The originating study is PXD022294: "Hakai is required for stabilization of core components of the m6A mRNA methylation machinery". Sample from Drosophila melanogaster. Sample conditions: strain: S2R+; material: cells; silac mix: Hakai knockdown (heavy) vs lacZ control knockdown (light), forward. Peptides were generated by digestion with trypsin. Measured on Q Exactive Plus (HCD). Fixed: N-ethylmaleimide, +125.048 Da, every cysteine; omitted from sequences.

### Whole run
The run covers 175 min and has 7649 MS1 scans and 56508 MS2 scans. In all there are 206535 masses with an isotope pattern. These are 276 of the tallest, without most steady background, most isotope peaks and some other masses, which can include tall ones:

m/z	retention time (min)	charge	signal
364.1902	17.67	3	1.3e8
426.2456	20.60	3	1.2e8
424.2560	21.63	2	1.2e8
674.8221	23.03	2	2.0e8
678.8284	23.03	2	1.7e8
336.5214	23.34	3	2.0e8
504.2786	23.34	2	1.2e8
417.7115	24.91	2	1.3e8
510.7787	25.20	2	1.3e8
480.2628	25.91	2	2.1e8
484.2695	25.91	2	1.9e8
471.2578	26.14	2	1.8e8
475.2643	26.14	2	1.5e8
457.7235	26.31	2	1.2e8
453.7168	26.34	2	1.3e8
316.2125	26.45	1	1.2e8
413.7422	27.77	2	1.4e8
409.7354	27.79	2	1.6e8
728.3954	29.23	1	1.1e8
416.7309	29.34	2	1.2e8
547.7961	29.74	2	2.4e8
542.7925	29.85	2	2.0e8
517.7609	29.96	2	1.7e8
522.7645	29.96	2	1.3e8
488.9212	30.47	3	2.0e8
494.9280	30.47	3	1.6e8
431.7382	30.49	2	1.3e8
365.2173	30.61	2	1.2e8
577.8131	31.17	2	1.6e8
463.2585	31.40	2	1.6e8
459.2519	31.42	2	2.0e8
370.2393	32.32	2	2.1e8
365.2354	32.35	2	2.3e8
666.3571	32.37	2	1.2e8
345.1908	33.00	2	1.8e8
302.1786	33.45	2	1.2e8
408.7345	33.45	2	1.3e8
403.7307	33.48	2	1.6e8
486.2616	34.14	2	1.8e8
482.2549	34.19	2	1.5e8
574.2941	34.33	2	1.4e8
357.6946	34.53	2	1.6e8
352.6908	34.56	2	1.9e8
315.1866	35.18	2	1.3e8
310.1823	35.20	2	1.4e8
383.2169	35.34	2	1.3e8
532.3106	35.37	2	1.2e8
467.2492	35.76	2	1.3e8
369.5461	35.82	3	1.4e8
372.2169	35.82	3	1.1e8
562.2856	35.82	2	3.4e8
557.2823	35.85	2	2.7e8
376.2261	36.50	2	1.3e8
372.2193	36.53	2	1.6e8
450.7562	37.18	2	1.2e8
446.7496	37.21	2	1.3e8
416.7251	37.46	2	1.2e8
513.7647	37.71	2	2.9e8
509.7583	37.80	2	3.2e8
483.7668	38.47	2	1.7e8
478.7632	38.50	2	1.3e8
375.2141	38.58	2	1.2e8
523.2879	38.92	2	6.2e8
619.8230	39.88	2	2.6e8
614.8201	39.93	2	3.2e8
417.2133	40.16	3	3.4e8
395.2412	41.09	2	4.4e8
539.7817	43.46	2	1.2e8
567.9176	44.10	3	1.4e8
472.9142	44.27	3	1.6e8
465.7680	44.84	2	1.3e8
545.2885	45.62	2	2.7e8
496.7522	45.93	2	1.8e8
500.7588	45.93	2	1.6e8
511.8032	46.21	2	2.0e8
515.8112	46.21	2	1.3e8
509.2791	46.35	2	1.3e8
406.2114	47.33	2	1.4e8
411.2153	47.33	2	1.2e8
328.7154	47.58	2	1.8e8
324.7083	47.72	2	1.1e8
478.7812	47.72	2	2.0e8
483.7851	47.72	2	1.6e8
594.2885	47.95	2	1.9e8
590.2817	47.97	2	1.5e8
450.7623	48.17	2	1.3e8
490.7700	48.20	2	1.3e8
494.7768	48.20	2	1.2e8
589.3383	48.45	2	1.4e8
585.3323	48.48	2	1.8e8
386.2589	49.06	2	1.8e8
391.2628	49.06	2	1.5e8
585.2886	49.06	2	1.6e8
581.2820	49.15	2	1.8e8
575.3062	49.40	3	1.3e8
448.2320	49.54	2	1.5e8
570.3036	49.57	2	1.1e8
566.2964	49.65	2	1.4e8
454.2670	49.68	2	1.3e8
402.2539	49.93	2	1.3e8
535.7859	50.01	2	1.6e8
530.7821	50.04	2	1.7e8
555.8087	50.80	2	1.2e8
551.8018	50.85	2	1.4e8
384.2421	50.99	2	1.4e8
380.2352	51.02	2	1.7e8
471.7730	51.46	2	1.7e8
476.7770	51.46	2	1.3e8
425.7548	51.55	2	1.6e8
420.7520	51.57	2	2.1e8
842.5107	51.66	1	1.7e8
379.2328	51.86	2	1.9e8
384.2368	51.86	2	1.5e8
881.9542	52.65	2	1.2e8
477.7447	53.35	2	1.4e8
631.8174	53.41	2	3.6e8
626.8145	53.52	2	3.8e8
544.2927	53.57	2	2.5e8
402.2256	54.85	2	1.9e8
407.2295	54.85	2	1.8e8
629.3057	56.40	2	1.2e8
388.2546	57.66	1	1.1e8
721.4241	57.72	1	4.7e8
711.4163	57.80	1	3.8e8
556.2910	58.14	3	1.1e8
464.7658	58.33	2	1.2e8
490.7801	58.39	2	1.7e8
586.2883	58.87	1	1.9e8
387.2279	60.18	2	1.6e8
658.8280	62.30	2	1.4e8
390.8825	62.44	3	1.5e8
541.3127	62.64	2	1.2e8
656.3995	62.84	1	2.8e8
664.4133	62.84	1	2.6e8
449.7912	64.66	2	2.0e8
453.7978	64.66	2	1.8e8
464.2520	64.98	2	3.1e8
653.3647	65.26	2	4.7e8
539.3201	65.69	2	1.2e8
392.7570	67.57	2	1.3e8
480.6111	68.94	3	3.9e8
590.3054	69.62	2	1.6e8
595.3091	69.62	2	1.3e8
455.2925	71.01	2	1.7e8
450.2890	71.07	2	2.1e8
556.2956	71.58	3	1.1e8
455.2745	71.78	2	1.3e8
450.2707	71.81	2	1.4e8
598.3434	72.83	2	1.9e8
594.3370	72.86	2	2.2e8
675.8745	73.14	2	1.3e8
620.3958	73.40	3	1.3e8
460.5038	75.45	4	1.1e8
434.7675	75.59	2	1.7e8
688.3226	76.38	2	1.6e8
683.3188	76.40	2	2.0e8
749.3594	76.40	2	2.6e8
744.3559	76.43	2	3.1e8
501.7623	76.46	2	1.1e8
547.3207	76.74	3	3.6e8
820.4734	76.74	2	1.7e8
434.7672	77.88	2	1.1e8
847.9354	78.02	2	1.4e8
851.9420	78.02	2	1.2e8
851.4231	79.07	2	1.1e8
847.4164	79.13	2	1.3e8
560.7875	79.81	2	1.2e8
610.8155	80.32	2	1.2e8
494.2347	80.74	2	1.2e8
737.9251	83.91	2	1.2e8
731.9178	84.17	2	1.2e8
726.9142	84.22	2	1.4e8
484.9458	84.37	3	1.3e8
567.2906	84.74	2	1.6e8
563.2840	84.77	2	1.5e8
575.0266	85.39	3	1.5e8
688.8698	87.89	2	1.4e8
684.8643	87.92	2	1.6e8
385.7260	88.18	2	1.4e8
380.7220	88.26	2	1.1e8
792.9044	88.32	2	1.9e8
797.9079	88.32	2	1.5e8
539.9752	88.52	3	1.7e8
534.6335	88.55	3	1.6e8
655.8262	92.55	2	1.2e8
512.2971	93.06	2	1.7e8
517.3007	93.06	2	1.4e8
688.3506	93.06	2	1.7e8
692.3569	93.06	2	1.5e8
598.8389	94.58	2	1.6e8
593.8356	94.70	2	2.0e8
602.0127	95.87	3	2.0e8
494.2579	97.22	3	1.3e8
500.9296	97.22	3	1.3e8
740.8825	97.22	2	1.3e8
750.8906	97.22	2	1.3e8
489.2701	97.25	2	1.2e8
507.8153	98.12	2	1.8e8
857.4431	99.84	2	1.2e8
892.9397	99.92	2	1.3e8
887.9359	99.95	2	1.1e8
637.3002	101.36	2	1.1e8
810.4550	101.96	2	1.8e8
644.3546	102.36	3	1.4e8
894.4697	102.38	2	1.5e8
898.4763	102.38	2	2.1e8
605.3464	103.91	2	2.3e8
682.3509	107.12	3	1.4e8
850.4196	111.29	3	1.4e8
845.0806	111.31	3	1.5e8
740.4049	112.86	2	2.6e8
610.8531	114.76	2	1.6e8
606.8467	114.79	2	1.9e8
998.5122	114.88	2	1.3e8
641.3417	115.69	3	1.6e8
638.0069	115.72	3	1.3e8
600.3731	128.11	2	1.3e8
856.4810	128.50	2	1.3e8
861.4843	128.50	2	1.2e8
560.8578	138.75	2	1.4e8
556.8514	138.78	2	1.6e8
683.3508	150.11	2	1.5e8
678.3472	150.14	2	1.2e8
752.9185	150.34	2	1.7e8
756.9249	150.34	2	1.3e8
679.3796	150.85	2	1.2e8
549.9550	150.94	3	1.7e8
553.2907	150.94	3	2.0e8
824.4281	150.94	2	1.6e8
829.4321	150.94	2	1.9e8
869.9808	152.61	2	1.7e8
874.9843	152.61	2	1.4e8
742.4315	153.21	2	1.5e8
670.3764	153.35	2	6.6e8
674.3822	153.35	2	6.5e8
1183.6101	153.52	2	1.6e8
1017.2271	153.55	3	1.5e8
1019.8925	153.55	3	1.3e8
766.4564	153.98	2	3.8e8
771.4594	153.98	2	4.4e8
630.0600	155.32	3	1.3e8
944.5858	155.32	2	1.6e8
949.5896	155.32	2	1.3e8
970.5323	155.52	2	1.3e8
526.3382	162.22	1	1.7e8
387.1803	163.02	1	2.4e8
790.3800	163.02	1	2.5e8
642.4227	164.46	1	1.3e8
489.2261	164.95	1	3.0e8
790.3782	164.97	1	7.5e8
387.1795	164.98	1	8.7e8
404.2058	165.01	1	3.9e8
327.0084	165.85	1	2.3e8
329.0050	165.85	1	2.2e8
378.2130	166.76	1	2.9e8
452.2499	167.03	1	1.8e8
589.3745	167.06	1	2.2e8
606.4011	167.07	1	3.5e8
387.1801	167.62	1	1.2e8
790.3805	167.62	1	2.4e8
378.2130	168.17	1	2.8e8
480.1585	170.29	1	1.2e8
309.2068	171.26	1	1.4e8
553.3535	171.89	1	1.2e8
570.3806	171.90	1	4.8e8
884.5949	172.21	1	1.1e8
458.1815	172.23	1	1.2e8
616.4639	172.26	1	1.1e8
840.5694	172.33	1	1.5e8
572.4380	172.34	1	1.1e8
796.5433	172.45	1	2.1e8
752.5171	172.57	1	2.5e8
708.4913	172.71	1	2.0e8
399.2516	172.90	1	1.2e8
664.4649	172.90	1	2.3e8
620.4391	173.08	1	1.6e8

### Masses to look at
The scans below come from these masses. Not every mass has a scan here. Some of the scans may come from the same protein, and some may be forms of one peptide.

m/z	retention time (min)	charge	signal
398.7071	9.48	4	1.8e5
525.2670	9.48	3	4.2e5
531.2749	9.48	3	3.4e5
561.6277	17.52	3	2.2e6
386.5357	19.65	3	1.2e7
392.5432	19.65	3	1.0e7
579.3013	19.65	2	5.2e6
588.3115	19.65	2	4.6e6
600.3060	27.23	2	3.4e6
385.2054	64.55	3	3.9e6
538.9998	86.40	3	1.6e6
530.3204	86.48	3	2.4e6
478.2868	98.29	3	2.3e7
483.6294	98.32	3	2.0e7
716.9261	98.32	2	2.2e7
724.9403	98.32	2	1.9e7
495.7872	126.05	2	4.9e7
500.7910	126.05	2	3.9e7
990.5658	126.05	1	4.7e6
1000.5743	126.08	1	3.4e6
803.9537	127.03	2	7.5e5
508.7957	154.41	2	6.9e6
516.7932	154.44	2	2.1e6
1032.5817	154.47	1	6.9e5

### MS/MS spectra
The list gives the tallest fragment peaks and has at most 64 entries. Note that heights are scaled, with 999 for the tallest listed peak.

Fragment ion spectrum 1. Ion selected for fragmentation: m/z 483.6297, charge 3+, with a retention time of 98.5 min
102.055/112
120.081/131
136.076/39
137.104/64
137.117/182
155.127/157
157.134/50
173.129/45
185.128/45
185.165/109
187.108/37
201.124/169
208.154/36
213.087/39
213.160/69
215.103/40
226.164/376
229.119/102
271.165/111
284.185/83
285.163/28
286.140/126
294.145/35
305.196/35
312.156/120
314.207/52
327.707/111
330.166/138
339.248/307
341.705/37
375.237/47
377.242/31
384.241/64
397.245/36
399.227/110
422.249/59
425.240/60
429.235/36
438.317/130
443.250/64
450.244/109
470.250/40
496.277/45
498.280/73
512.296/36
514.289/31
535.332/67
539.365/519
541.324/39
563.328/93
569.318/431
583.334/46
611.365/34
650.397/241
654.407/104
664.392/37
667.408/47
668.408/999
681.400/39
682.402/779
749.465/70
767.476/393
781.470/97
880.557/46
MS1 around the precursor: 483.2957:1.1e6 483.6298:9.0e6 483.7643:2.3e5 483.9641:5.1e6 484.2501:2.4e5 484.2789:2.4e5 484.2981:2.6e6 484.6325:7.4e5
Likeliest peptide: FK[Label:13C(6)15N(2)]DVALVETVIAK[Label:13C(6)15N(2)], 99%
Protein: serine--tRNA ligase (SerRS, Q9VQL1)
Peak identities: 155.127 y1 | 226.164 y2 | 339.248 y3 | 438.317 y4 | 539.365 y5 | 668.408 y6 | 767.476 y7 | 384.241 y7^2 | 880.557 y8 | 284.185 b2 | 498.280 b4 | 569.318 b5 | 285.163 b5^2 | 682.402 b6 | 341.705 b6^2 | 781.470 b7 | 137.117 y1-18 | 208.154 y2-18 | 650.397 y6-18 | 749.465 y7-18 | 375.237 y7-18^2 | 664.392 b6-18 | 541.324 a5 | 654.407 a6 | 157.134 AL-28 internal | 173.129 TV-28 internal | 185.128 AL internal | 185.165 LV-28 internal | 187.108 DV-28 internal | 201.124 TV internal | 213.160 LV internal | 215.103 DV internal | 229.119 VE internal | 286.140 DVA internal | 312.156 VET-18 internal | 314.207 TVI internal | 330.166 VET internal | 399.227 DVAL internal | 422.249 K[Label:13C(6)15N(2)]DVA internal | 429.235 VETV internal | 443.250 LVET internal | 102.055 immonium E | 120.081 immonium F

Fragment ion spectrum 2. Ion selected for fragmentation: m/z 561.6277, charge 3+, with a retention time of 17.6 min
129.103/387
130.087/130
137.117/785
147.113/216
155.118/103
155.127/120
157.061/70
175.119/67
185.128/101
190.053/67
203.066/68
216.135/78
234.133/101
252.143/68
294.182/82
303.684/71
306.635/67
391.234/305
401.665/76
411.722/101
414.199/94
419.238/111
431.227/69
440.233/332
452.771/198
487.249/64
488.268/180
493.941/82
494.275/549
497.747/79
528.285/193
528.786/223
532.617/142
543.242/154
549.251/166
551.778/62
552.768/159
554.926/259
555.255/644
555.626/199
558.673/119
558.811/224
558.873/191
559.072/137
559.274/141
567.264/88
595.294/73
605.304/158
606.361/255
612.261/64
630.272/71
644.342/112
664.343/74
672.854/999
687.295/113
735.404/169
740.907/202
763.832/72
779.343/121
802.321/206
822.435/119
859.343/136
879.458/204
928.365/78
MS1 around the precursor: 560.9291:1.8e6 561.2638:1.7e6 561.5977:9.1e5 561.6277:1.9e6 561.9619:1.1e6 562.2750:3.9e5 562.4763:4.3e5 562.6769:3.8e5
Likeliest peptide: SDK[Label:13C(6)15N(2)]GGNPDLVR[Label:13C(6)15N(4)]ENQK[Label:13C(6)15N(2)], 80%
Protein: serine--tRNA ligase (SerRS, Q9VQL1), if the peptide is right
Peak identities: 155.127 y1 | 452.771 y7^2 | 558.811 y9^2 | 644.342 y11^2 | 672.854 y12^2 | 740.907 y13^2 | 494.275 y13^3 | 532.617 y14^3 | 203.066 b2 | 567.264 b6 | 779.343 b8 | 137.117 y1-18 | 664.343 y12-17^2 | 549.251 b6-18 | 487.249 b10-18^2 | 555.626 p-18^3

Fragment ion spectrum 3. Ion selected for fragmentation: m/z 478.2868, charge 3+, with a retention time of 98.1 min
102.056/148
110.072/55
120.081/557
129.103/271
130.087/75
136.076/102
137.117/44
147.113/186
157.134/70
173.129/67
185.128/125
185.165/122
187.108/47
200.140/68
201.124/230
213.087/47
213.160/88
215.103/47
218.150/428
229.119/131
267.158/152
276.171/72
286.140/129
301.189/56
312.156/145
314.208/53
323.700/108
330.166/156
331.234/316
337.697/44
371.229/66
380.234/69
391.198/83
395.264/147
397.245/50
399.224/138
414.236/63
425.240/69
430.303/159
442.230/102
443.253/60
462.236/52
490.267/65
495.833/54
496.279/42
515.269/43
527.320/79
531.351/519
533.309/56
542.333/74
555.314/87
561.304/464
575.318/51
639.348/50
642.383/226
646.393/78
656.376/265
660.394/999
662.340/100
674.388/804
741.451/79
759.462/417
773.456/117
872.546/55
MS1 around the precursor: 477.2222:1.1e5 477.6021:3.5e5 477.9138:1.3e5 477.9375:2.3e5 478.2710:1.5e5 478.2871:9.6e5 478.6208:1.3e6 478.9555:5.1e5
Likeliest peptide: FKDVALVETVIAK, 99%
Protein: serine--tRNA ligase (SerRS, Q9VQL1)
Peak identities: 147.113 y1 | 218.150 y2 | 331.234 y3 | 430.303 y4 | 531.351 y5 | 660.394 y6 | 759.462 y7 | 380.234 y7^2 | 872.546 y8 | 276.171 b2 | 391.198 b3 | 490.267 b4 | 561.304 b5 | 674.388 b6 | 337.697 b6^2 | 773.456 b7 | 129.103 y1-18 | 130.087 y1-17 | 200.140 y2-18 | 201.124 y2-17 | 314.208 y3-17 | 642.383 y6-18 | 741.451 y7-18 | 371.229 y7-18^2 | 656.376 b6-18 | 533.309 a5 | 646.393 a6 | 157.134 AL-28 internal | 185.128 AL internal | 185.165 LV-28 internal | 187.108 DV-28 internal | 213.160 LV internal | 215.103 DV internal | 229.119 VE internal | 286.140 DVA internal | 312.156 VET-18 internal | 330.166 VET internal | 399.224 DVAL internal | 414.236 KDVA internal | 443.253 LVET internal | 102.056 immonium E | 120.081 immonium F

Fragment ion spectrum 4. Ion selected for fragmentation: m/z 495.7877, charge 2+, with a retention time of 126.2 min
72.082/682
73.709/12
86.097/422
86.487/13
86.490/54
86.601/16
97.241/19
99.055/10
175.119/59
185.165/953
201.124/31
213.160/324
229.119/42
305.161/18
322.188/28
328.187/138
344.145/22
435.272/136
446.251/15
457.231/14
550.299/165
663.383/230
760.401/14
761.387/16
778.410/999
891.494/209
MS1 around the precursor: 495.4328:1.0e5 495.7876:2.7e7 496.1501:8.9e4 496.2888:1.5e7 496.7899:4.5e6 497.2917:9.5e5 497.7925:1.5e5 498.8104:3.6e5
Likeliest peptide: VLDLDLFR, 99%
Protein: serine--tRNA ligase (SerRS, Q9VQL1)
Peak identities: 175.119 y1 | 322.188 y2 | 435.272 y3 | 550.299 y4 | 663.383 y5 | 778.410 y6 | 891.494 y7 | 446.251 y7^2 | 213.160 b2 | 328.187 b3 | 305.161 y2-17 | 760.401 y6-18 | 761.387 y6-17 | 185.165 a2 | 201.124 LD-28 internal | 229.119 LD internal | 344.145 DLD internal | 457.231 LDLD internal | 72.082 immonium V | 86.097 immonium L/I

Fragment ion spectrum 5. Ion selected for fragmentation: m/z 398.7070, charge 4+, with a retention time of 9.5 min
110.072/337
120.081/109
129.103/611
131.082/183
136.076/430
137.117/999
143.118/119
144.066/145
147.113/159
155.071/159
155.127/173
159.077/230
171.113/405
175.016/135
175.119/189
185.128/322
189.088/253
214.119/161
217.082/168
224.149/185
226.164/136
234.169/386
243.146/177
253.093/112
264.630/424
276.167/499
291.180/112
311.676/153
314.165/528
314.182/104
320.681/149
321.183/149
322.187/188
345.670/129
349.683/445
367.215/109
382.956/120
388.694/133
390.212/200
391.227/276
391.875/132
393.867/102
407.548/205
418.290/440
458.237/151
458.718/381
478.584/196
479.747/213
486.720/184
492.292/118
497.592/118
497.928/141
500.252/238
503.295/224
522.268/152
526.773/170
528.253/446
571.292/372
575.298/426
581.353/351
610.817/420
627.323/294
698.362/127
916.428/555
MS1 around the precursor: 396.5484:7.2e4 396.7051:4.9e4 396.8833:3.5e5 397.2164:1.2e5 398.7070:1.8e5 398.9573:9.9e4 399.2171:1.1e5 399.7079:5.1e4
Likeliest peptide: TGGGVAPK[Label:13C(6)15N(2)]PESSGHHR[Label:13C(6)15N(4)], 99%
Protein: Longitudinals lacking protein, isoform G (lola, P42283)
Peak identities: 185.128 y1 | 322.187 y2 | 345.670 y6^2 | 916.428 y8 | 458.718 y8^2 | 526.773 y9^2 | 575.298 y10^2 | 610.817 y11^2 | 407.548 y11^3 | 478.584 y14^3 | 497.592 y15^3 | 159.077 b2 | 522.268 b7-18 | 131.082 a2 | 214.119 GGV internal | 110.072 immonium H | 497.928 y15^3 iso1

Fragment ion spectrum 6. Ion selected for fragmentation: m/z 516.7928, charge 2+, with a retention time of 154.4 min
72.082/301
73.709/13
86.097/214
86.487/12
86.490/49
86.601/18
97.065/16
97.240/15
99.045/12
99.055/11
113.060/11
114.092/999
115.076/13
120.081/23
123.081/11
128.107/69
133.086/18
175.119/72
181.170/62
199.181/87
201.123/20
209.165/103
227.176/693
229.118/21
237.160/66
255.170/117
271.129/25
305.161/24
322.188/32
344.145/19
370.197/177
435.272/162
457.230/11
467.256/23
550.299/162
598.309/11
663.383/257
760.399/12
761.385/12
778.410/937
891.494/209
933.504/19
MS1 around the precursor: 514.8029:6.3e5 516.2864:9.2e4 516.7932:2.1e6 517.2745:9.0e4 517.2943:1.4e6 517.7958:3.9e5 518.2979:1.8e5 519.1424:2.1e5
Relative to scan 4, the neutral mass is about 42.01 Da heavier. Recurring here: scan 4's y1, y2, y3, y4, y5, y6 and y7. Shifted by that mass: scan 4's b2 to 255.170, b3 to 370.197.
Likeliest peptide: [Acetyl]-VLDLDLFR, 99%
Protein: serine--tRNA ligase (SerRS, Q9VQL1)
Peak identities: 175.119 y1 | 322.188 y2 | 435.272 y3 | 550.299 y4 | 663.383 y5 | 778.410 y6 | 891.494 y7 | 255.170 b2 | 370.197 b3 | 598.309 b5 | 305.161 y2-17 | 760.399 y6-18 | 761.385 y6-17 | 237.160 b2-18 | 114.092 a1 | 227.176 a2 | 201.123 LD-28 internal | 229.118 LD internal | 344.145 DLD internal | 457.230 LDLD internal | 72.082 immonium V | 86.097 immonium L/I | 120.081 immonium F

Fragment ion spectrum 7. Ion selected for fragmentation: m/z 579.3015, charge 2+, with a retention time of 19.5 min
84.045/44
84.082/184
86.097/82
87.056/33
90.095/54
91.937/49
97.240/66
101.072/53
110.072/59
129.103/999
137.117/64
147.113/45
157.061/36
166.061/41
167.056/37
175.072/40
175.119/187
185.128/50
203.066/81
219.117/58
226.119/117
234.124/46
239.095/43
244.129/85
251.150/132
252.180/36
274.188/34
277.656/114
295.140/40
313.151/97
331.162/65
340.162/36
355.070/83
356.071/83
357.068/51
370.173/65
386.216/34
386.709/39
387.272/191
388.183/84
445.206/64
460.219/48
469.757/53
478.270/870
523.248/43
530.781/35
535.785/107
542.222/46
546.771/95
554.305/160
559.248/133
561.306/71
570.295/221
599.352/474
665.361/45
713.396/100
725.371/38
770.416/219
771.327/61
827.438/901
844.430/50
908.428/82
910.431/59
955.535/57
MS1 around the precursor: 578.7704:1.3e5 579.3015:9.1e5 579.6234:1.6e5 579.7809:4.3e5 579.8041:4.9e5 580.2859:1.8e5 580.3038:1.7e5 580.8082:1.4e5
Likeliest peptide: SDKGGNPDLVR, 99%
Protein: serine--tRNA ligase (SerRS, Q9VQL1)
Peak identities: 175.119 y1 | 274.188 y2 | 387.272 y3 | 599.352 y5 | 713.396 y6 | 770.416 y7 | 827.438 y8 | 955.535 y9 | 478.270 y9^2 | 535.785 y10^2 | 203.066 b2 | 331.162 b3 | 388.183 b4 | 445.206 b5 | 559.248 b6 | 771.327 b8 | 469.757 y9-17^2 | 313.151 b3-18 | 370.173 b4-18 | 542.222 b6-17 | 175.072 a2 | 570.295 p-18^2 | 244.129 DK internal | 84.082 immonium K-17 | 86.097 immonium L/I | 87.056 immonium N

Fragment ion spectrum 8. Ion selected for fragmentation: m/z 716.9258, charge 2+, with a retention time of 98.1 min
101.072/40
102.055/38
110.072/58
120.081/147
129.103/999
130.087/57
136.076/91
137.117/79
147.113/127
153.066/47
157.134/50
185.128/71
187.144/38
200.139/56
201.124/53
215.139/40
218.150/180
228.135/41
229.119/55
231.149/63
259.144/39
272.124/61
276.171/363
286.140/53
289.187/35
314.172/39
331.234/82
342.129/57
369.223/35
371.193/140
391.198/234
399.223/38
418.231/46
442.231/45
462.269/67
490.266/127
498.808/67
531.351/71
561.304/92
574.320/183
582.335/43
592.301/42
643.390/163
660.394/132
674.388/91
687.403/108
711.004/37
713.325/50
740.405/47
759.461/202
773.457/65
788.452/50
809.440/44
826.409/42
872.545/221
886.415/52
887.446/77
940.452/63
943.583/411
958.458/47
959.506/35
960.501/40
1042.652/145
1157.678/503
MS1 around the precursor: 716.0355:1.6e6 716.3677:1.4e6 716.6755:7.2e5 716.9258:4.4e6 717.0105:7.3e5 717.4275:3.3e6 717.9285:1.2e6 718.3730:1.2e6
Same neutral mass as scan 3, at another charge and at about the same time. The peaks in common include scan 3's b7, y1, y2, y3, y5, y6, y7 and y8.
Likeliest peptide: FKDVALVETVIAK, 99%
Protein: serine--tRNA ligase (SerRS, Q9VQL1)
Peak identities: 147.113 y1 | 218.150 y2 | 331.234 y3 | 531.351 y5 | 660.394 y6 | 759.461 y7 | 872.545 y8 | 943.583 y9 | 1042.652 y10 | 1157.678 y11 | 643.390 y12^2 | 276.171 b2 | 391.198 b3 | 490.266 b4 | 561.304 b5 | 674.388 b6 | 773.457 b7 | 129.103 y1-18 | 130.087 y1-17 | 200.139 y2-18 | 201.124 y2-17 | 259.144 b2-17 | 462.269 a4 | 157.134 AL-28 internal | 185.128 AL internal | 229.119 VE internal | 286.140 DVA internal | 399.223 DVAL internal | 102.055 immonium E | 120.081 immonium F

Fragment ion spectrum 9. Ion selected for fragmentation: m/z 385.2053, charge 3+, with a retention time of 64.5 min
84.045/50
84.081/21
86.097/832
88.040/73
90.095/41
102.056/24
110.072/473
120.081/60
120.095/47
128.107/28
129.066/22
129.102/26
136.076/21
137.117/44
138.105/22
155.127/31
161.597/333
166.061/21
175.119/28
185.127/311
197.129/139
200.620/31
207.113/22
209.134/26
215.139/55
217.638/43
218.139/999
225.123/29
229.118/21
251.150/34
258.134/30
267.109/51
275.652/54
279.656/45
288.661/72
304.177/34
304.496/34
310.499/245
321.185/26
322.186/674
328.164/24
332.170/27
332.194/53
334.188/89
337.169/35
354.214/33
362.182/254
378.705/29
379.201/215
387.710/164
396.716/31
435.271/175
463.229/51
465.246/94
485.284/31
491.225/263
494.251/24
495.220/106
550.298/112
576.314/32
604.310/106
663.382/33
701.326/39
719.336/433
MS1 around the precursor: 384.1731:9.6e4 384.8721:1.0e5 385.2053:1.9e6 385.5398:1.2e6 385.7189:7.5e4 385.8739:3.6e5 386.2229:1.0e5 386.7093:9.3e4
Compared with scan 4, the neutral mass is about 163.03 Da heavier. Recurring here: scan 4's y1, y2, y3, y4 and y5.
Likeliest peptide: M[Dioxidation]VLDLDLFR, 70%
Protein: serine--tRNA ligase (SerRS, Q9VQL1), if the peptide is right
Peak identities: 175.119 y1 | 322.186 y2 | 161.597 y2^2 | 435.271 y3 | 218.139 y3^2 | 550.298 y4 | 275.652 y4^2 | 663.382 y5 | 332.194 y5^2 | 304.177 y2-18 | 379.201 p-18^3 | 229.118 LD internal | 86.097 immonium L/I | 88.040 immonium D | 120.081 immonium F

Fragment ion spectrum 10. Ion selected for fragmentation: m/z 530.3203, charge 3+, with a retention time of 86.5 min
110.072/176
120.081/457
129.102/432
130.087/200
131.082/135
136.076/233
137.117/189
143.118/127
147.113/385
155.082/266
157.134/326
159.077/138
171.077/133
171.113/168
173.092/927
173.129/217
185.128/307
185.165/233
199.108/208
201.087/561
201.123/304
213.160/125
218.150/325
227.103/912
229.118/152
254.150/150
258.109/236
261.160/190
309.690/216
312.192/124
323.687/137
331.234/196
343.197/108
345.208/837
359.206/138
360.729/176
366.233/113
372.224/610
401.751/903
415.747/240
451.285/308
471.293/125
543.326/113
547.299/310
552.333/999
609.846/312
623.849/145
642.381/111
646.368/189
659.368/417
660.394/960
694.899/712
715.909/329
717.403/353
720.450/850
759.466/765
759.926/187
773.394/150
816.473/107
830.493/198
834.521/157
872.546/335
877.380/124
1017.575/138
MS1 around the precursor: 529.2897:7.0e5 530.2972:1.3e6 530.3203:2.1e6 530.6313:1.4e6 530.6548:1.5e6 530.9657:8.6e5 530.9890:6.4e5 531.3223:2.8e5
Relative to scan 3, the neutral mass is about 156.10 Da heavier. The peaks in common include scan 3's y1, y2, y3, y6, y7 and y8. Shifted by that mass, divided by the ion's charge: scan 3's b3 to 547.299 (b4 here), b4 to 646.368 (b5 here), b5 to 717.403 (b6 here), b6 to 830.493 (b7 here), b6^2 to 415.747 (b7^2 here).
Likeliest peptide: RFKDVALVETVIAK, 99%
Protein: serine--tRNA ligase (SerRS, Q9VQL1)
Peak identities: 147.113 y1 | 218.150 y2 | 331.234 y3 | 660.394 y6 | 759.466 y7 | 872.546 y8 | 547.299 b4 | 646.368 b5 | 323.687 b5^2 | 717.403 b6 | 359.206 b6^2 | 830.493 b7 | 415.747 b7^2 | 129.102 y1-18 | 130.087 y1-17 | 201.123 y2-17 | 642.381 y6-18 | 343.197 KDV internal | 120.081 immonium F

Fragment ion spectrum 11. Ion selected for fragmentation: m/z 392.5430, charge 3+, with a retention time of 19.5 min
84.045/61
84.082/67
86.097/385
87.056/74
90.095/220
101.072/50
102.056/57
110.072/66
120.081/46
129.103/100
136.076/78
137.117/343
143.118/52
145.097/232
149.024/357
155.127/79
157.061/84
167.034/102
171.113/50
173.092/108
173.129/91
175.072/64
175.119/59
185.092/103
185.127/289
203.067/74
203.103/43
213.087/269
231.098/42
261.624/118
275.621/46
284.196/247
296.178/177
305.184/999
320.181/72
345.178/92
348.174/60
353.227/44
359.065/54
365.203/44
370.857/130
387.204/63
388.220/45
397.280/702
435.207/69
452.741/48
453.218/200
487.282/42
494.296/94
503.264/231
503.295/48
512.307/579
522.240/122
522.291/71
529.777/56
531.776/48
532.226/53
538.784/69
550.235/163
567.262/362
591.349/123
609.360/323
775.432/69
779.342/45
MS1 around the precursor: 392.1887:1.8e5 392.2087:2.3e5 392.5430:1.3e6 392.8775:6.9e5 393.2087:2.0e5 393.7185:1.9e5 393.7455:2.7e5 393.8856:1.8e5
Likeliest peptide: SDK[Label:13C(6)15N(2)]GGNPDLVR[Label:13C(6)15N(4)], 99%
Protein: serine--tRNA ligase (SerRS, Q9VQL1)
Peak identities: 185.127 y1 | 284.196 y2 | 397.280 y3 | 512.307 y4 | 609.360 y5 | 305.184 y5^2 | 487.282 y9^2 | 203.067 b2 | 453.218 b5 | 567.262 b6 | 779.342 b8 | 494.296 y4-18 | 591.349 y5-18 | 296.178 y5-18^2 | 435.207 b5-18 | 550.235 b6-17 | 275.621 b6-17^2 | 175.072 a2 | 185.092 PD-28 internal | 213.087 PD internal | 365.203 K[Label:13C(6)15N(2)]GGN internal | 86.097 immonium L/I | 87.056 immonium N

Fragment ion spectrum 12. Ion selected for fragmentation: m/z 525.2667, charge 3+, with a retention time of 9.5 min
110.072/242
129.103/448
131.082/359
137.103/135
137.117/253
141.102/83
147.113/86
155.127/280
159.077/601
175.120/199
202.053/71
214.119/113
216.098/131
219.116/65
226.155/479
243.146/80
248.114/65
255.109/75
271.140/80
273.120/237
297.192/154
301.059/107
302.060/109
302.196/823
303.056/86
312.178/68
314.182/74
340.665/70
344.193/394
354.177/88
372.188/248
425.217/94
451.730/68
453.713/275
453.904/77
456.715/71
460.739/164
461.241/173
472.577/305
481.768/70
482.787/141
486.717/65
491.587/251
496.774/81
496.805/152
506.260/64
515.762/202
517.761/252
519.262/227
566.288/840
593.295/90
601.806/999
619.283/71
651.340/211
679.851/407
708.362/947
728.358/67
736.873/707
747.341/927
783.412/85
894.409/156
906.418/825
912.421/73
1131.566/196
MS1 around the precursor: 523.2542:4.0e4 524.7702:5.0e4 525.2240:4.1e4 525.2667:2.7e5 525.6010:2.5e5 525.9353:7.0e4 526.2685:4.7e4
Against scan 5, this peptide measures about 18.02 Da lighter. Shared peaks include that scan's b2. Shifted by that mass, divided by the ion's charge: scan 5's y9^2 to 517.761, y10^2 to 566.288, y11^2 to 601.806, y14^3 to 472.577, y15^3 to 491.587.
Likeliest peptide: TGGGVAPKPESSGHHR, 99%
Protein: Longitudinals lacking protein, isoform G (lola, P42283)
Peak identities: 175.120 y1 | 312.178 y2 | 506.260 y4 | 593.295 y5 | 340.665 y6^2 | 906.418 y8 | 453.713 y8^2 | 517.761 y9^2 | 1131.566 y10 | 566.288 y10^2 | 601.806 y11^2 | 651.340 y12^2 | 679.851 y13^2 | 708.362 y14^2 | 472.577 y14^3 | 736.873 y15^2 | 491.587 y15^3 | 159.077 b2 | 216.098 b3 | 273.120 b4 | 372.188 b5 | 728.358 y15-17^2 | 255.109 b4-18 | 354.177 b5-18 | 425.217 b6-18 | 131.082 a2 | 344.193 a5 | 519.262 p-18^3 | 214.119 GGV internal | 226.155 PK internal | 271.140 GGGV internal | 297.192 APK internal | 110.072 immonium H

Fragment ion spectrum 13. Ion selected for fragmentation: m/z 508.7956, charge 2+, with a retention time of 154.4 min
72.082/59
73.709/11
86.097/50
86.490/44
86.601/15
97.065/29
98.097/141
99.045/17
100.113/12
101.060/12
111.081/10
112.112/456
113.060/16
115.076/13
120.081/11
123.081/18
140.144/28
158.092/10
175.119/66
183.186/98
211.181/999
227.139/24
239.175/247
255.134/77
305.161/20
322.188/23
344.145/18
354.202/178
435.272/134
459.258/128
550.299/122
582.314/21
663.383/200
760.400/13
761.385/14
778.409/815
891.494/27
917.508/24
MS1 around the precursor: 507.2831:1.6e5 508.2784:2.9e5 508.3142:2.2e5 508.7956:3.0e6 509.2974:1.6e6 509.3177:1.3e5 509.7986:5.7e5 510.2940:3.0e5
Against scan 4, the neutral mass is about 26.02 Da heavier. Shared peaks include scan 4's y1, y2, y3, y4, y5, y6 and y7. Moved by the same mass: scan 4's b2 to 239.175, b3 to 354.202.
Likeliest peptide: [Delta:H(2)C(2)]-VLDLDLFR, 75%
Protein: serine--tRNA ligase (SerRS, Q9VQL1), if the peptide is right
Peak identities: 175.119 y1 | 322.188 y2 | 435.272 y3 | 550.299 y4 | 663.383 y5 | 778.409 y6 | 891.494 y7 | 239.175 b2 | 354.202 b3 | 582.314 b5 | 158.092 y1-17 | 305.161 y2-17 | 760.400 y6-18 | 761.385 y6-17 | 98.097 a1 | 211.181 a2 | 344.145 DLD internal | 72.082 immonium V | 86.097 immonium L/I | 120.081 immonium F

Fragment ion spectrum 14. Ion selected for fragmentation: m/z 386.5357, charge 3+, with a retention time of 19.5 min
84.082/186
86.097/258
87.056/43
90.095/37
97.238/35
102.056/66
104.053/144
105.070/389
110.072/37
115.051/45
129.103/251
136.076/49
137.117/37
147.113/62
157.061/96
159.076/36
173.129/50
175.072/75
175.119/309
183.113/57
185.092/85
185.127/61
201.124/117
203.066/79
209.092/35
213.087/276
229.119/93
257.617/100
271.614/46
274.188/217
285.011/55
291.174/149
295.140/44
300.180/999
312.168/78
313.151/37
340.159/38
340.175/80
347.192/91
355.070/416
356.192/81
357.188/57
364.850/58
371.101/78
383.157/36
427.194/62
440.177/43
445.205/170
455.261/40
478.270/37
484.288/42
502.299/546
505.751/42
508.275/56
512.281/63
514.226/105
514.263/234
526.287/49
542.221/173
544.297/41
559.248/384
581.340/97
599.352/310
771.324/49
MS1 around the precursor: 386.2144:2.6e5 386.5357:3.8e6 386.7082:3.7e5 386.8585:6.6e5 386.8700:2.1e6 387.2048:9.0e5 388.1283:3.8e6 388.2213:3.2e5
Same neutral mass as scan 7, at another charge and at about the same time. The peaks in common include that scan's b2, b5, b6, b8, y1, y2, y5 and y9^2.
Likeliest peptide: SDKGGNPDLVR, 99%
Protein: serine--tRNA ligase (SerRS, Q9VQL1)
Peak identities: 175.119 y1 | 274.188 y2 | 502.299 y4 | 599.352 y5 | 300.180 y5^2 | 478.270 y9^2 | 203.066 b2 | 445.205 b5 | 559.248 b6 | 771.324 b8 | 484.288 y4-18 | 581.340 y5-18 | 291.174 y5-18^2 | 313.151 b3-18 | 427.194 b5-18 | 542.221 b6-17 | 271.614 b6-17^2 | 175.072 a2 | 115.051 GG internal | 185.092 PD-28 internal | 201.124 DL-28 internal | 213.087 PD internal | 229.119 DL internal | 357.188 KGGN internal | 84.082 immonium K-17 | 86.097 immonium L/I | 87.056 immonium N

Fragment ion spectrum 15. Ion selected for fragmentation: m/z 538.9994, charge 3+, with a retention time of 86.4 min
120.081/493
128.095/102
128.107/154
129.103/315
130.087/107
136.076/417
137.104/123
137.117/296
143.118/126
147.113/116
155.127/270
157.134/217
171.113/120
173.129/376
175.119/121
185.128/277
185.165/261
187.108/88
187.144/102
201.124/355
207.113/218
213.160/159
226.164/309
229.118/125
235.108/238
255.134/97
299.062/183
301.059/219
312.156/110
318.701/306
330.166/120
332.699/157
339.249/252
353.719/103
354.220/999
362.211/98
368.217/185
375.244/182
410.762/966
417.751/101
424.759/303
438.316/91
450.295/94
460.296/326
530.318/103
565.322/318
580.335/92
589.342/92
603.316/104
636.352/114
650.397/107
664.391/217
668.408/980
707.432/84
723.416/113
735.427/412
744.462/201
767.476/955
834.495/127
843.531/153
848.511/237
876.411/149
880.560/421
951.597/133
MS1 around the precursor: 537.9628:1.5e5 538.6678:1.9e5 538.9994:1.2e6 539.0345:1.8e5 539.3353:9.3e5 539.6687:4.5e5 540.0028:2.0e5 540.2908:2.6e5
Compared with scan 1, this peptide measures about 166.11 Da heavier. The peaks in common include scan 1's y1, y2, y3, y4, y6, y7 and y8. Moved by the same mass, divided by the ion's charge: scan 1's b2 to 450.295 (b3 here), b4 to 664.391 (b5 here), b5 to 735.427 (b6 here), b5^2 to 368.217 (b6^2 here), b6 to 848.511 (b7 here).
Likeliest peptide: R[Label:13C(6)15N(4)]FK[Label:13C(6)15N(2)]DVALVETVIAK[Label:13C(6)15N(2)], 99%
Protein: serine--tRNA ligase (SerRS, Q9VQL1)
Peak identities: 155.127 y1 | 226.164 y2 | 339.249 y3 | 438.316 y4 | 668.408 y6 | 767.476 y7 | 880.560 y8 | 951.597 y9 | 450.295 b3 | 565.322 b4 | 664.391 b5 | 332.699 b5^2 | 735.427 b6 | 368.217 b6^2 | 848.511 b7 | 424.759 b7^2 | 589.342 b10^2 | 137.117 y1-18 | 650.397 y6-18 | 580.335 b10-18^2 | 707.432 a6 | 312.156 VET-18 internal | 330.166 VET internal | 120.081 immonium F

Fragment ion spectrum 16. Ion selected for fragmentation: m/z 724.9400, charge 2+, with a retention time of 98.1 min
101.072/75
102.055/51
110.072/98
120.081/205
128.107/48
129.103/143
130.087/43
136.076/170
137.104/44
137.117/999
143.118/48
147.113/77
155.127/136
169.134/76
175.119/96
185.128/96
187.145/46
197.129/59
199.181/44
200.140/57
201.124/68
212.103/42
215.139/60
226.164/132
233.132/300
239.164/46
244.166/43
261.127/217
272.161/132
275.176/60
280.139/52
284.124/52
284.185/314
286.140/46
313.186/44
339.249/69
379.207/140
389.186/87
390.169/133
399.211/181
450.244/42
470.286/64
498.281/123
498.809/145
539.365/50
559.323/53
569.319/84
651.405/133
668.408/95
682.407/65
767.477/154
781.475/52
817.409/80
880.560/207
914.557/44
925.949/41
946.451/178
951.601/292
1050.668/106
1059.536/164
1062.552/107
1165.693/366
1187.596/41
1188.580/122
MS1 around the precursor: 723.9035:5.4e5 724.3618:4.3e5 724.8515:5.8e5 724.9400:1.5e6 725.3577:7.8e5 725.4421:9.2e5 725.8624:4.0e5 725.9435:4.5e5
The same neutral mass as scan 1, in a different charge state and at about the same time. The peaks in common include that scan's b7, y1, y2, y3, y5, y6, y7 and y8.
Likeliest peptide: FK[Label:13C(6)15N(2)]DVALVETVIAK[Label:13C(6)15N(2)], 99%
Protein: serine--tRNA ligase (SerRS, Q9VQL1)
Peak identities: 155.127 y1 | 226.164 y2 | 339.249 y3 | 539.365 y5 | 668.408 y6 | 767.477 y7 | 880.560 y8 | 951.601 y9 | 1050.668 y10 | 1165.693 y11 | 651.405 y12^2 | 284.185 b2 | 399.211 b3 | 498.281 b4 | 569.319 b5 | 682.407 b6 | 781.475 b7 | 137.117 y1-18 | 470.286 a4 | 286.140 DVA internal | 102.055 immonium E | 120.081 immonium F

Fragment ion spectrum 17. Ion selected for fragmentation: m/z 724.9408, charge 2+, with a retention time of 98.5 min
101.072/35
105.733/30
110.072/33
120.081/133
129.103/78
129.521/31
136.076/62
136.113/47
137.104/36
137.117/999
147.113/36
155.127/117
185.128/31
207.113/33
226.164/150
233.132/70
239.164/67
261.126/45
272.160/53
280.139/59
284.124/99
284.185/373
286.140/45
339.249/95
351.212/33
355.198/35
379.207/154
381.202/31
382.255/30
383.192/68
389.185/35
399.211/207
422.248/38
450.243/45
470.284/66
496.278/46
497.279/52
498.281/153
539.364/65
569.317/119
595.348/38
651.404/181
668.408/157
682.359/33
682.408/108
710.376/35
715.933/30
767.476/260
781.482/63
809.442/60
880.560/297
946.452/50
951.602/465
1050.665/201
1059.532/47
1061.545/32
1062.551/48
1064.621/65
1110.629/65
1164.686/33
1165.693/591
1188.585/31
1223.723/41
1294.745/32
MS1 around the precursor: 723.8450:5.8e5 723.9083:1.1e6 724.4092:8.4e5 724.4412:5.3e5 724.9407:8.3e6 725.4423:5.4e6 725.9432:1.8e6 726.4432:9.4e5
Same neutral mass as scan 1, at another charge and at about the same time. Shared peaks include that scan's b6, y1, y2, y3, y5, y6, y7 and y8.
Likeliest peptide: FK[Label:13C(6)15N(2)]DVALVETVIAK[Label:13C(6)15N(2)], 99%
Protein: serine--tRNA ligase (SerRS, Q9VQL1)
Peak identities: 155.127 y1 | 226.164 y2 | 339.249 y3 | 539.364 y5 | 668.408 y6 | 767.476 y7 | 880.560 y8 | 951.602 y9 | 1050.665 y10 | 1165.693 y11 | 651.404 y12^2 | 284.185 b2 | 399.211 b3 | 498.281 b4 | 569.317 b5 | 682.408 b6 | 1110.629 b10 | 1223.723 b11 | 1294.745 b12 | 137.117 y1-18 | 381.202 b3-18 | 497.279 b9-18^2 | 470.284 a4 | 715.933 p-18^2 | 185.128 AL internal | 286.140 DVA internal | 351.212 K[Label:13C(6)15N(2)]DV internal | 422.248 K[Label:13C(6)15N(2)]DVA internal | 120.081 immonium F

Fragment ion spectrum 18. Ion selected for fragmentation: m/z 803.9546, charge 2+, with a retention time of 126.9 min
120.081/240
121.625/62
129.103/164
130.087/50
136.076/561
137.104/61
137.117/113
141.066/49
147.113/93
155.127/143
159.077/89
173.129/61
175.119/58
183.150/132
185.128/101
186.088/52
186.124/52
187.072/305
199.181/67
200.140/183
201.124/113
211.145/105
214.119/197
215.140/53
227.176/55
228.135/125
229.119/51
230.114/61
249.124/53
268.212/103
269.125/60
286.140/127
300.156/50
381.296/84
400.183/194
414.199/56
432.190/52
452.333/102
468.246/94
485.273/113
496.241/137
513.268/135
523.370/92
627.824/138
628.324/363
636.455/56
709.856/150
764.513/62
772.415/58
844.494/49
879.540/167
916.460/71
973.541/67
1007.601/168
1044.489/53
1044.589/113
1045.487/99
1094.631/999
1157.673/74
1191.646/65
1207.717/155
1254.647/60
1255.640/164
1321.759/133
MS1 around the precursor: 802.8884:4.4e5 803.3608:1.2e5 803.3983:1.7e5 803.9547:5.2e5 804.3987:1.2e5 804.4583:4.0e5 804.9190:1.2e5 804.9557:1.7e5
Likeliest peptide: GEVNISQDQLAALLK[Label:13C(6)15N(2)], 90%
Protein: Longitudinals lacking protein, isoform G (lola, P42283)
Peak identities: 155.127 y1 | 268.212 y2 | 381.296 y3 | 452.333 y4 | 523.370 y5 | 636.455 y6 | 764.513 y7 | 879.540 y8 | 1007.601 y9 | 1094.631 y10 | 1207.717 y11 | 1321.759 y12 | 187.072 b2 | 286.140 b3 | 400.183 b4 | 513.268 b5 | 137.117 y1-18 | 496.241 b5-17 | 159.077 a2 | 485.273 a5 | 173.129 IS-28 internal | 185.128 LA internal | 186.124 VN-28 internal | 199.181 LL-28 internal | 200.140 NI-28 internal | 201.124 IS internal | 214.119 VN internal | 227.176 LL internal | 228.135 NI internal | 229.119 EV internal

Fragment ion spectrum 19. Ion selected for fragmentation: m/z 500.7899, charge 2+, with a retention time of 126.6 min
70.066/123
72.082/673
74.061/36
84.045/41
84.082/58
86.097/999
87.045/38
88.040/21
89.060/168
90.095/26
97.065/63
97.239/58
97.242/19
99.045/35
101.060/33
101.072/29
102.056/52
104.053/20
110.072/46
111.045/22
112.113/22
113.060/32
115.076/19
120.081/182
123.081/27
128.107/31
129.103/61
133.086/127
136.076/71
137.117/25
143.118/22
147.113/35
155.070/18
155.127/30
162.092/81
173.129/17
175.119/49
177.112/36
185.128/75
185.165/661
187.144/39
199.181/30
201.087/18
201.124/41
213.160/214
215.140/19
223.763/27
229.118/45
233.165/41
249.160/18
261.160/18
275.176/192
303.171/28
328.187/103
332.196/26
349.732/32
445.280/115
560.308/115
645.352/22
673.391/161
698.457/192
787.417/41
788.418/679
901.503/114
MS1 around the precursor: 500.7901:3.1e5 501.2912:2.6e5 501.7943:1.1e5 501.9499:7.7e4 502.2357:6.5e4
Compared with scan 4, this peptide measures about 10.00 Da heavier. Shared peaks include that scan's b2 and b3. Moved by the same mass: that scan's y1 to 185.128, y2 to 332.196, y3 to 445.280, y4 to 560.308, y5 to 673.391.
Likeliest peptide: VLDLDLFR[Label:13C(6)15N(4)], 99%
Protein: serine--tRNA ligase (SerRS, Q9VQL1)
Peak identities: 185.128 y1 | 332.196 y2 | 445.280 y3 | 560.308 y4 | 673.391 y5 | 788.418 y6 | 901.503 y7 | 213.160 b2 | 328.187 b3 | 185.165 a2 | 201.124 LD-28 internal | 229.118 LD internal | 233.165 LF-28 internal | 261.160 LF internal | 72.082 immonium V | 86.097 immonium L/I | 88.040 immonium D | 120.081 immonium F

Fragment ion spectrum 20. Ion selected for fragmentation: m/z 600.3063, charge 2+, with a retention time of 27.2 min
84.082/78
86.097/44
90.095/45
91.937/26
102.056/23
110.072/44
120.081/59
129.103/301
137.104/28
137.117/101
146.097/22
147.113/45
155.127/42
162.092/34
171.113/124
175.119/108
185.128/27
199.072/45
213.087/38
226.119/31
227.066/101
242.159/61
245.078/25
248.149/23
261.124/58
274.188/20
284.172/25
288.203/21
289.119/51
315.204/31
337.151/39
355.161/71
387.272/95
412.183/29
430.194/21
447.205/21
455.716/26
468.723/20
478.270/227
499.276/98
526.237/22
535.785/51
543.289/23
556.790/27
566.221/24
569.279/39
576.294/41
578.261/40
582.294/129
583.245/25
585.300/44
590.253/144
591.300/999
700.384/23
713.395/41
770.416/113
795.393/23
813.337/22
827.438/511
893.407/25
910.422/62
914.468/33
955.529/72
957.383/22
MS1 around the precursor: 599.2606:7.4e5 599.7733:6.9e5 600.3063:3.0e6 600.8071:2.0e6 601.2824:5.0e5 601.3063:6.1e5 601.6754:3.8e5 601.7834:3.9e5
Compared with scan 7, the neutral mass is about 42.01 Da heavier. Recurring here: scan 7's y2, y3, y6, y7, y8, y9, y9^2 and y10^2. Shifted by that mass: scan 7's b2 to 245.078, b4 to 430.194, b8 to 813.337.
Likeliest peptide: [Acetyl]-SDKGGNPDLVR, 85%
Protein: serine--tRNA ligase (SerRS, Q9VQL1)
Peak identities: 175.119 y1 | 274.188 y2 | 387.272 y3 | 713.395 y6 | 770.416 y7 | 827.438 y8 | 955.529 y9 | 478.270 y9^2 | 535.785 y10^2 | 245.078 b2 | 430.194 b4 | 813.337 b8 | 227.066 b2-18 | 355.161 b3-18 | 412.183 b4-18 | 583.245 b6-18 | 102.056 a1 | 591.300 p-18^2 | 213.087 PD internal | 84.082 immonium K-17 | 86.097 immonium L/I

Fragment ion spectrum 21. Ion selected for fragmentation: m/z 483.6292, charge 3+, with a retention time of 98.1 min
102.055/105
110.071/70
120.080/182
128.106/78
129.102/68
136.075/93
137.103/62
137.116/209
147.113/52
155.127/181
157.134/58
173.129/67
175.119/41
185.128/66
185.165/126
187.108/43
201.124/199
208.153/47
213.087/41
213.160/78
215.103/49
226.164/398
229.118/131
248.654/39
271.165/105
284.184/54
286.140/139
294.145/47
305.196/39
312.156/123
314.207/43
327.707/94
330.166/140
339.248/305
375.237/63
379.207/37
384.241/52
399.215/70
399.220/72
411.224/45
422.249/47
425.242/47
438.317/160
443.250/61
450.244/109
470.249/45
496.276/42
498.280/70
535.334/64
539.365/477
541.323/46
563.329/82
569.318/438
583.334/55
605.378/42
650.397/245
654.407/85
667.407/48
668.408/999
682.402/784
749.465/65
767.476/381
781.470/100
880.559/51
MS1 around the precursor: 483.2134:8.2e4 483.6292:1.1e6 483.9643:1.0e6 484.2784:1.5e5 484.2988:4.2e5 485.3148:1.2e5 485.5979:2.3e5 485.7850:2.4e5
Same neutral mass as scan 16, at another charge and at about the same time. Shared peaks include scan 16's b7, y1, y2, y3, y5, y6, y7 and y8.
Likeliest peptide: FK[Label:13C(6)15N(2)]DVALVETVIAK[Label:13C(6)15N(2)], 99%
Protein: serine--tRNA ligase (SerRS, Q9VQL1)
Peak identities: 155.127 y1 | 226.164 y2 | 339.248 y3 | 438.317 y4 | 539.365 y5 | 668.408 y6 | 767.476 y7 | 384.241 y7^2 | 880.559 y8 | 284.184 b2 | 399.215 b3 | 498.280 b4 | 569.318 b5 | 682.402 b6 | 781.470 b7 | 137.116 y1-18 | 208.153 y2-18 | 650.397 y6-18 | 749.465 y7-18 | 375.237 y7-18^2 | 541.323 a5 | 654.407 a6 | 157.134 AL-28 internal | 173.129 TV-28 internal | 185.128 AL internal | 185.165 LV-28 internal | 187.108 DV-28 internal | 201.124 TV internal | 213.160 LV internal | 215.103 DV internal | 229.118 VE internal | 286.140 DVA internal | 312.156 VET-18 internal | 314.207 TVI internal | 330.166 VET internal | 422.249 K[Label:13C(6)15N(2)]DVA internal | 443.250 LVET internal | 102.055 immonium E | 120.080 immonium F

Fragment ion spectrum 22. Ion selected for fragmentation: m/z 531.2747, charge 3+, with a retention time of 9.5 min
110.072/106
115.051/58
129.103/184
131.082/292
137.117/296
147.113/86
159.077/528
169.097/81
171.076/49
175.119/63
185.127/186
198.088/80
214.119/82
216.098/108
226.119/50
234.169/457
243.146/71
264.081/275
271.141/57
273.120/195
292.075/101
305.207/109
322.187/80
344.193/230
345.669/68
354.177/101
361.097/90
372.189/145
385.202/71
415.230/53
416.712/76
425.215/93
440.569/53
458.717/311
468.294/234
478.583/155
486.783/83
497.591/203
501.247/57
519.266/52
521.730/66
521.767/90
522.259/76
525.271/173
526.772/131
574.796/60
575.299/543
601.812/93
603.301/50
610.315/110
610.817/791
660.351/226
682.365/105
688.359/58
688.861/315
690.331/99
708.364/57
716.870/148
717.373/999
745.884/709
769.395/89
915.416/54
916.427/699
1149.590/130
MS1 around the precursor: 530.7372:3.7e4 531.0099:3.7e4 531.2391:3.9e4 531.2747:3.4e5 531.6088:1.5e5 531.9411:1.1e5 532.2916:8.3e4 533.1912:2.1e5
Same neutral mass as scan 5, at another charge and at about the same time. Shared peaks include scan 5's y6^2, y8, y8^2, y9^2, y10^2, y11^2, y14^3 and y15^3.
Likeliest peptide: TGGGVAPK[Label:13C(6)15N(2)]PESSGHHR[Label:13C(6)15N(4)], 99%
Protein: Longitudinals lacking protein, isoform G (lola, P42283)
Peak identities: 185.127 y1 | 322.187 y2 | 603.301 y5 | 690.331 y6 | 345.669 y6^2 | 916.427 y8 | 458.717 y8^2 | 526.772 y9^2 | 1149.590 y10 | 575.299 y10^2 | 610.817 y11^2 | 660.351 y12^2 | 688.861 y13^2 | 717.373 y14^2 | 478.583 y14^3 | 745.884 y15^2 | 497.591 y15^3 | 159.077 b2 | 216.098 b3 | 273.120 b4 | 372.189 b5 | 601.812 y11-18^2 | 708.364 y14-18^2 | 198.088 b3-18 | 354.177 b5-18 | 425.215 b6-18 | 131.082 a2 | 344.193 a5 | 525.271 p-18^3 | 115.051 GG internal | 169.097 AP internal | 214.119 GGV internal | 234.169 PK[Label:13C(6)15N(2)] internal | 271.141 GGGV internal | 305.207 APK[Label:13C(6)15N(2)] internal | 110.072 immonium H

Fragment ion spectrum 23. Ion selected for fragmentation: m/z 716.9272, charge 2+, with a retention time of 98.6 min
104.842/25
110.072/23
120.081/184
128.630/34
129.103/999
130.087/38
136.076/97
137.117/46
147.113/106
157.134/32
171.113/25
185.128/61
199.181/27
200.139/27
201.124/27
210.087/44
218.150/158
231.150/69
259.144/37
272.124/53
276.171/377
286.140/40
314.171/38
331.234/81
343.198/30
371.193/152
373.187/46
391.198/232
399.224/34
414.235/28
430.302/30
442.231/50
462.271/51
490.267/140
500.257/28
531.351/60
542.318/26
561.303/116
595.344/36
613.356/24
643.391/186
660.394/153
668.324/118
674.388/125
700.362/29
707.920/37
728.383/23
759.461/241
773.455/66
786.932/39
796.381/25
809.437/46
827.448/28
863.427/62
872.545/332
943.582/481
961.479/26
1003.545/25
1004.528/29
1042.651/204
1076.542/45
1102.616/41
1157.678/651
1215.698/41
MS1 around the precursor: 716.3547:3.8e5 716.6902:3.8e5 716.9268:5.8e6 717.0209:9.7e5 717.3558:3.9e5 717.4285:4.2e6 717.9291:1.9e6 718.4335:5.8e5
The same neutral mass as scan 3, in a different charge state and at about the same time. Recurring here: that scan's y1, y2, y3, y4, y5, y6, y7 and y8.
Likeliest peptide: FKDVALVETVIAK, 99%
Protein: serine--tRNA ligase (SerRS, Q9VQL1)
Peak identities: 147.113 y1 | 218.150 y2 | 331.234 y3 | 430.302 y4 | 531.351 y5 | 660.394 y6 | 759.461 y7 | 872.545 y8 | 943.582 y9 | 1042.651 y10 | 1157.678 y11 | 643.391 y12^2 | 276.171 b2 | 391.198 b3 | 490.267 b4 | 561.303 b5 | 674.388 b6 | 773.455 b7 | 1003.545 b9 | 1102.616 b10 | 1215.698 b11 | 129.103 y1-18 | 130.087 y1-17 | 200.139 y2-18 | 201.124 y2-17 | 259.144 b2-17 | 373.187 b3-18 | 462.271 a4 | 707.920 p-18^2 | 157.134 AL-28 internal | 171.113 VA internal | 185.128 AL internal | 286.140 DVA internal | 343.198 KDV internal | 399.224 DVAL internal | 414.235 KDVA internal | 120.081 immonium F

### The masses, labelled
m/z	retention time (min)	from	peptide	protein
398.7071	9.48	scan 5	TGGGVAPK[Label:13C(6)15N(2)]PESSGHHR[Label:13C(6)15N(4)]	lola
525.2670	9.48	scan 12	TGGGVAPKPESSGHHR	lola
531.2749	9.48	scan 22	TGGGVAPK[Label:13C(6)15N(2)]PESSGHHR[Label:13C(6)15N(4)]	lola
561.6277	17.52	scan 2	SDK[Label:13C(6)15N(2)]GGNPDLVR[Label:13C(6)15N(4)]ENQK[Label:13C(6)15N(2)] (uncertain)	SerRS, if the peptide is right
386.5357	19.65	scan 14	SDKGGNPDLVR	SerRS
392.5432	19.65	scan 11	SDK[Label:13C(6)15N(2)]GGNPDLVR[Label:13C(6)15N(4)]	SerRS
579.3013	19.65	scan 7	SDKGGNPDLVR	SerRS
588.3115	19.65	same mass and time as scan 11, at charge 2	SDK[Label:13C(6)15N(2)]GGNPDLVR[Label:13C(6)15N(4)]	SerRS
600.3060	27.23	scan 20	[Acetyl]-SDKGGNPDLVR	SerRS
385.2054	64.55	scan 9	M[Dioxidation]VLDLDLFR (uncertain)	SerRS, if the peptide is right
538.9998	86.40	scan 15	R[Label:13C(6)15N(4)]FK[Label:13C(6)15N(2)]DVALVETVIAK[Label:13C(6)15N(2)]	SerRS
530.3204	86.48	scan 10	RFKDVALVETVIAK	SerRS
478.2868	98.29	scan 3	FKDVALVETVIAK	SerRS
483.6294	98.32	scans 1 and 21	FK[Label:13C(6)15N(2)]DVALVETVIAK[Label:13C(6)15N(2)]	SerRS
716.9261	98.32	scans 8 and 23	FKDVALVETVIAK	SerRS
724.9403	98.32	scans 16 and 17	FK[Label:13C(6)15N(2)]DVALVETVIAK[Label:13C(6)15N(2)]	SerRS
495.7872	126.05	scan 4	VLDLDLFR	SerRS
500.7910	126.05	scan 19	VLDLDLFR[Label:13C(6)15N(4)]	SerRS
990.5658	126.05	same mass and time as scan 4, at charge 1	VLDLDLFR	SerRS
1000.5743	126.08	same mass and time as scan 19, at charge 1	VLDLDLFR[Label:13C(6)15N(4)]	SerRS
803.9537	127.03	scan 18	GEVNISQDQLAALLK[Label:13C(6)15N(2)]	lola
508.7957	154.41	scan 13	[Delta:H(2)C(2)]-VLDLDLFR (uncertain)	SerRS, if the peptide is right
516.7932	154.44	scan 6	[Acetyl]-VLDLDLFR	SerRS
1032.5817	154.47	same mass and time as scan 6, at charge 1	[Acetyl]-VLDLDLFR	SerRS

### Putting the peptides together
- Scans 1, 3, 4, 6, 7, 8, 10, 11, 14, 15, 16, 17, 19, 20, 21 and 23: 4 peptides of serine--tRNA ligase (SerRS, Q9VQL1). These scans cover residues 2-20 and 26-39 of its 501 residues. Scans 2, 9 and 13 may belong here too.
- Scans 5, 12, 18 and 22: 2 peptides of Longitudinals lacking protein, isoform G (lola, P42283). These scans cover residues 91-105 and 120-135 of its 891 residues.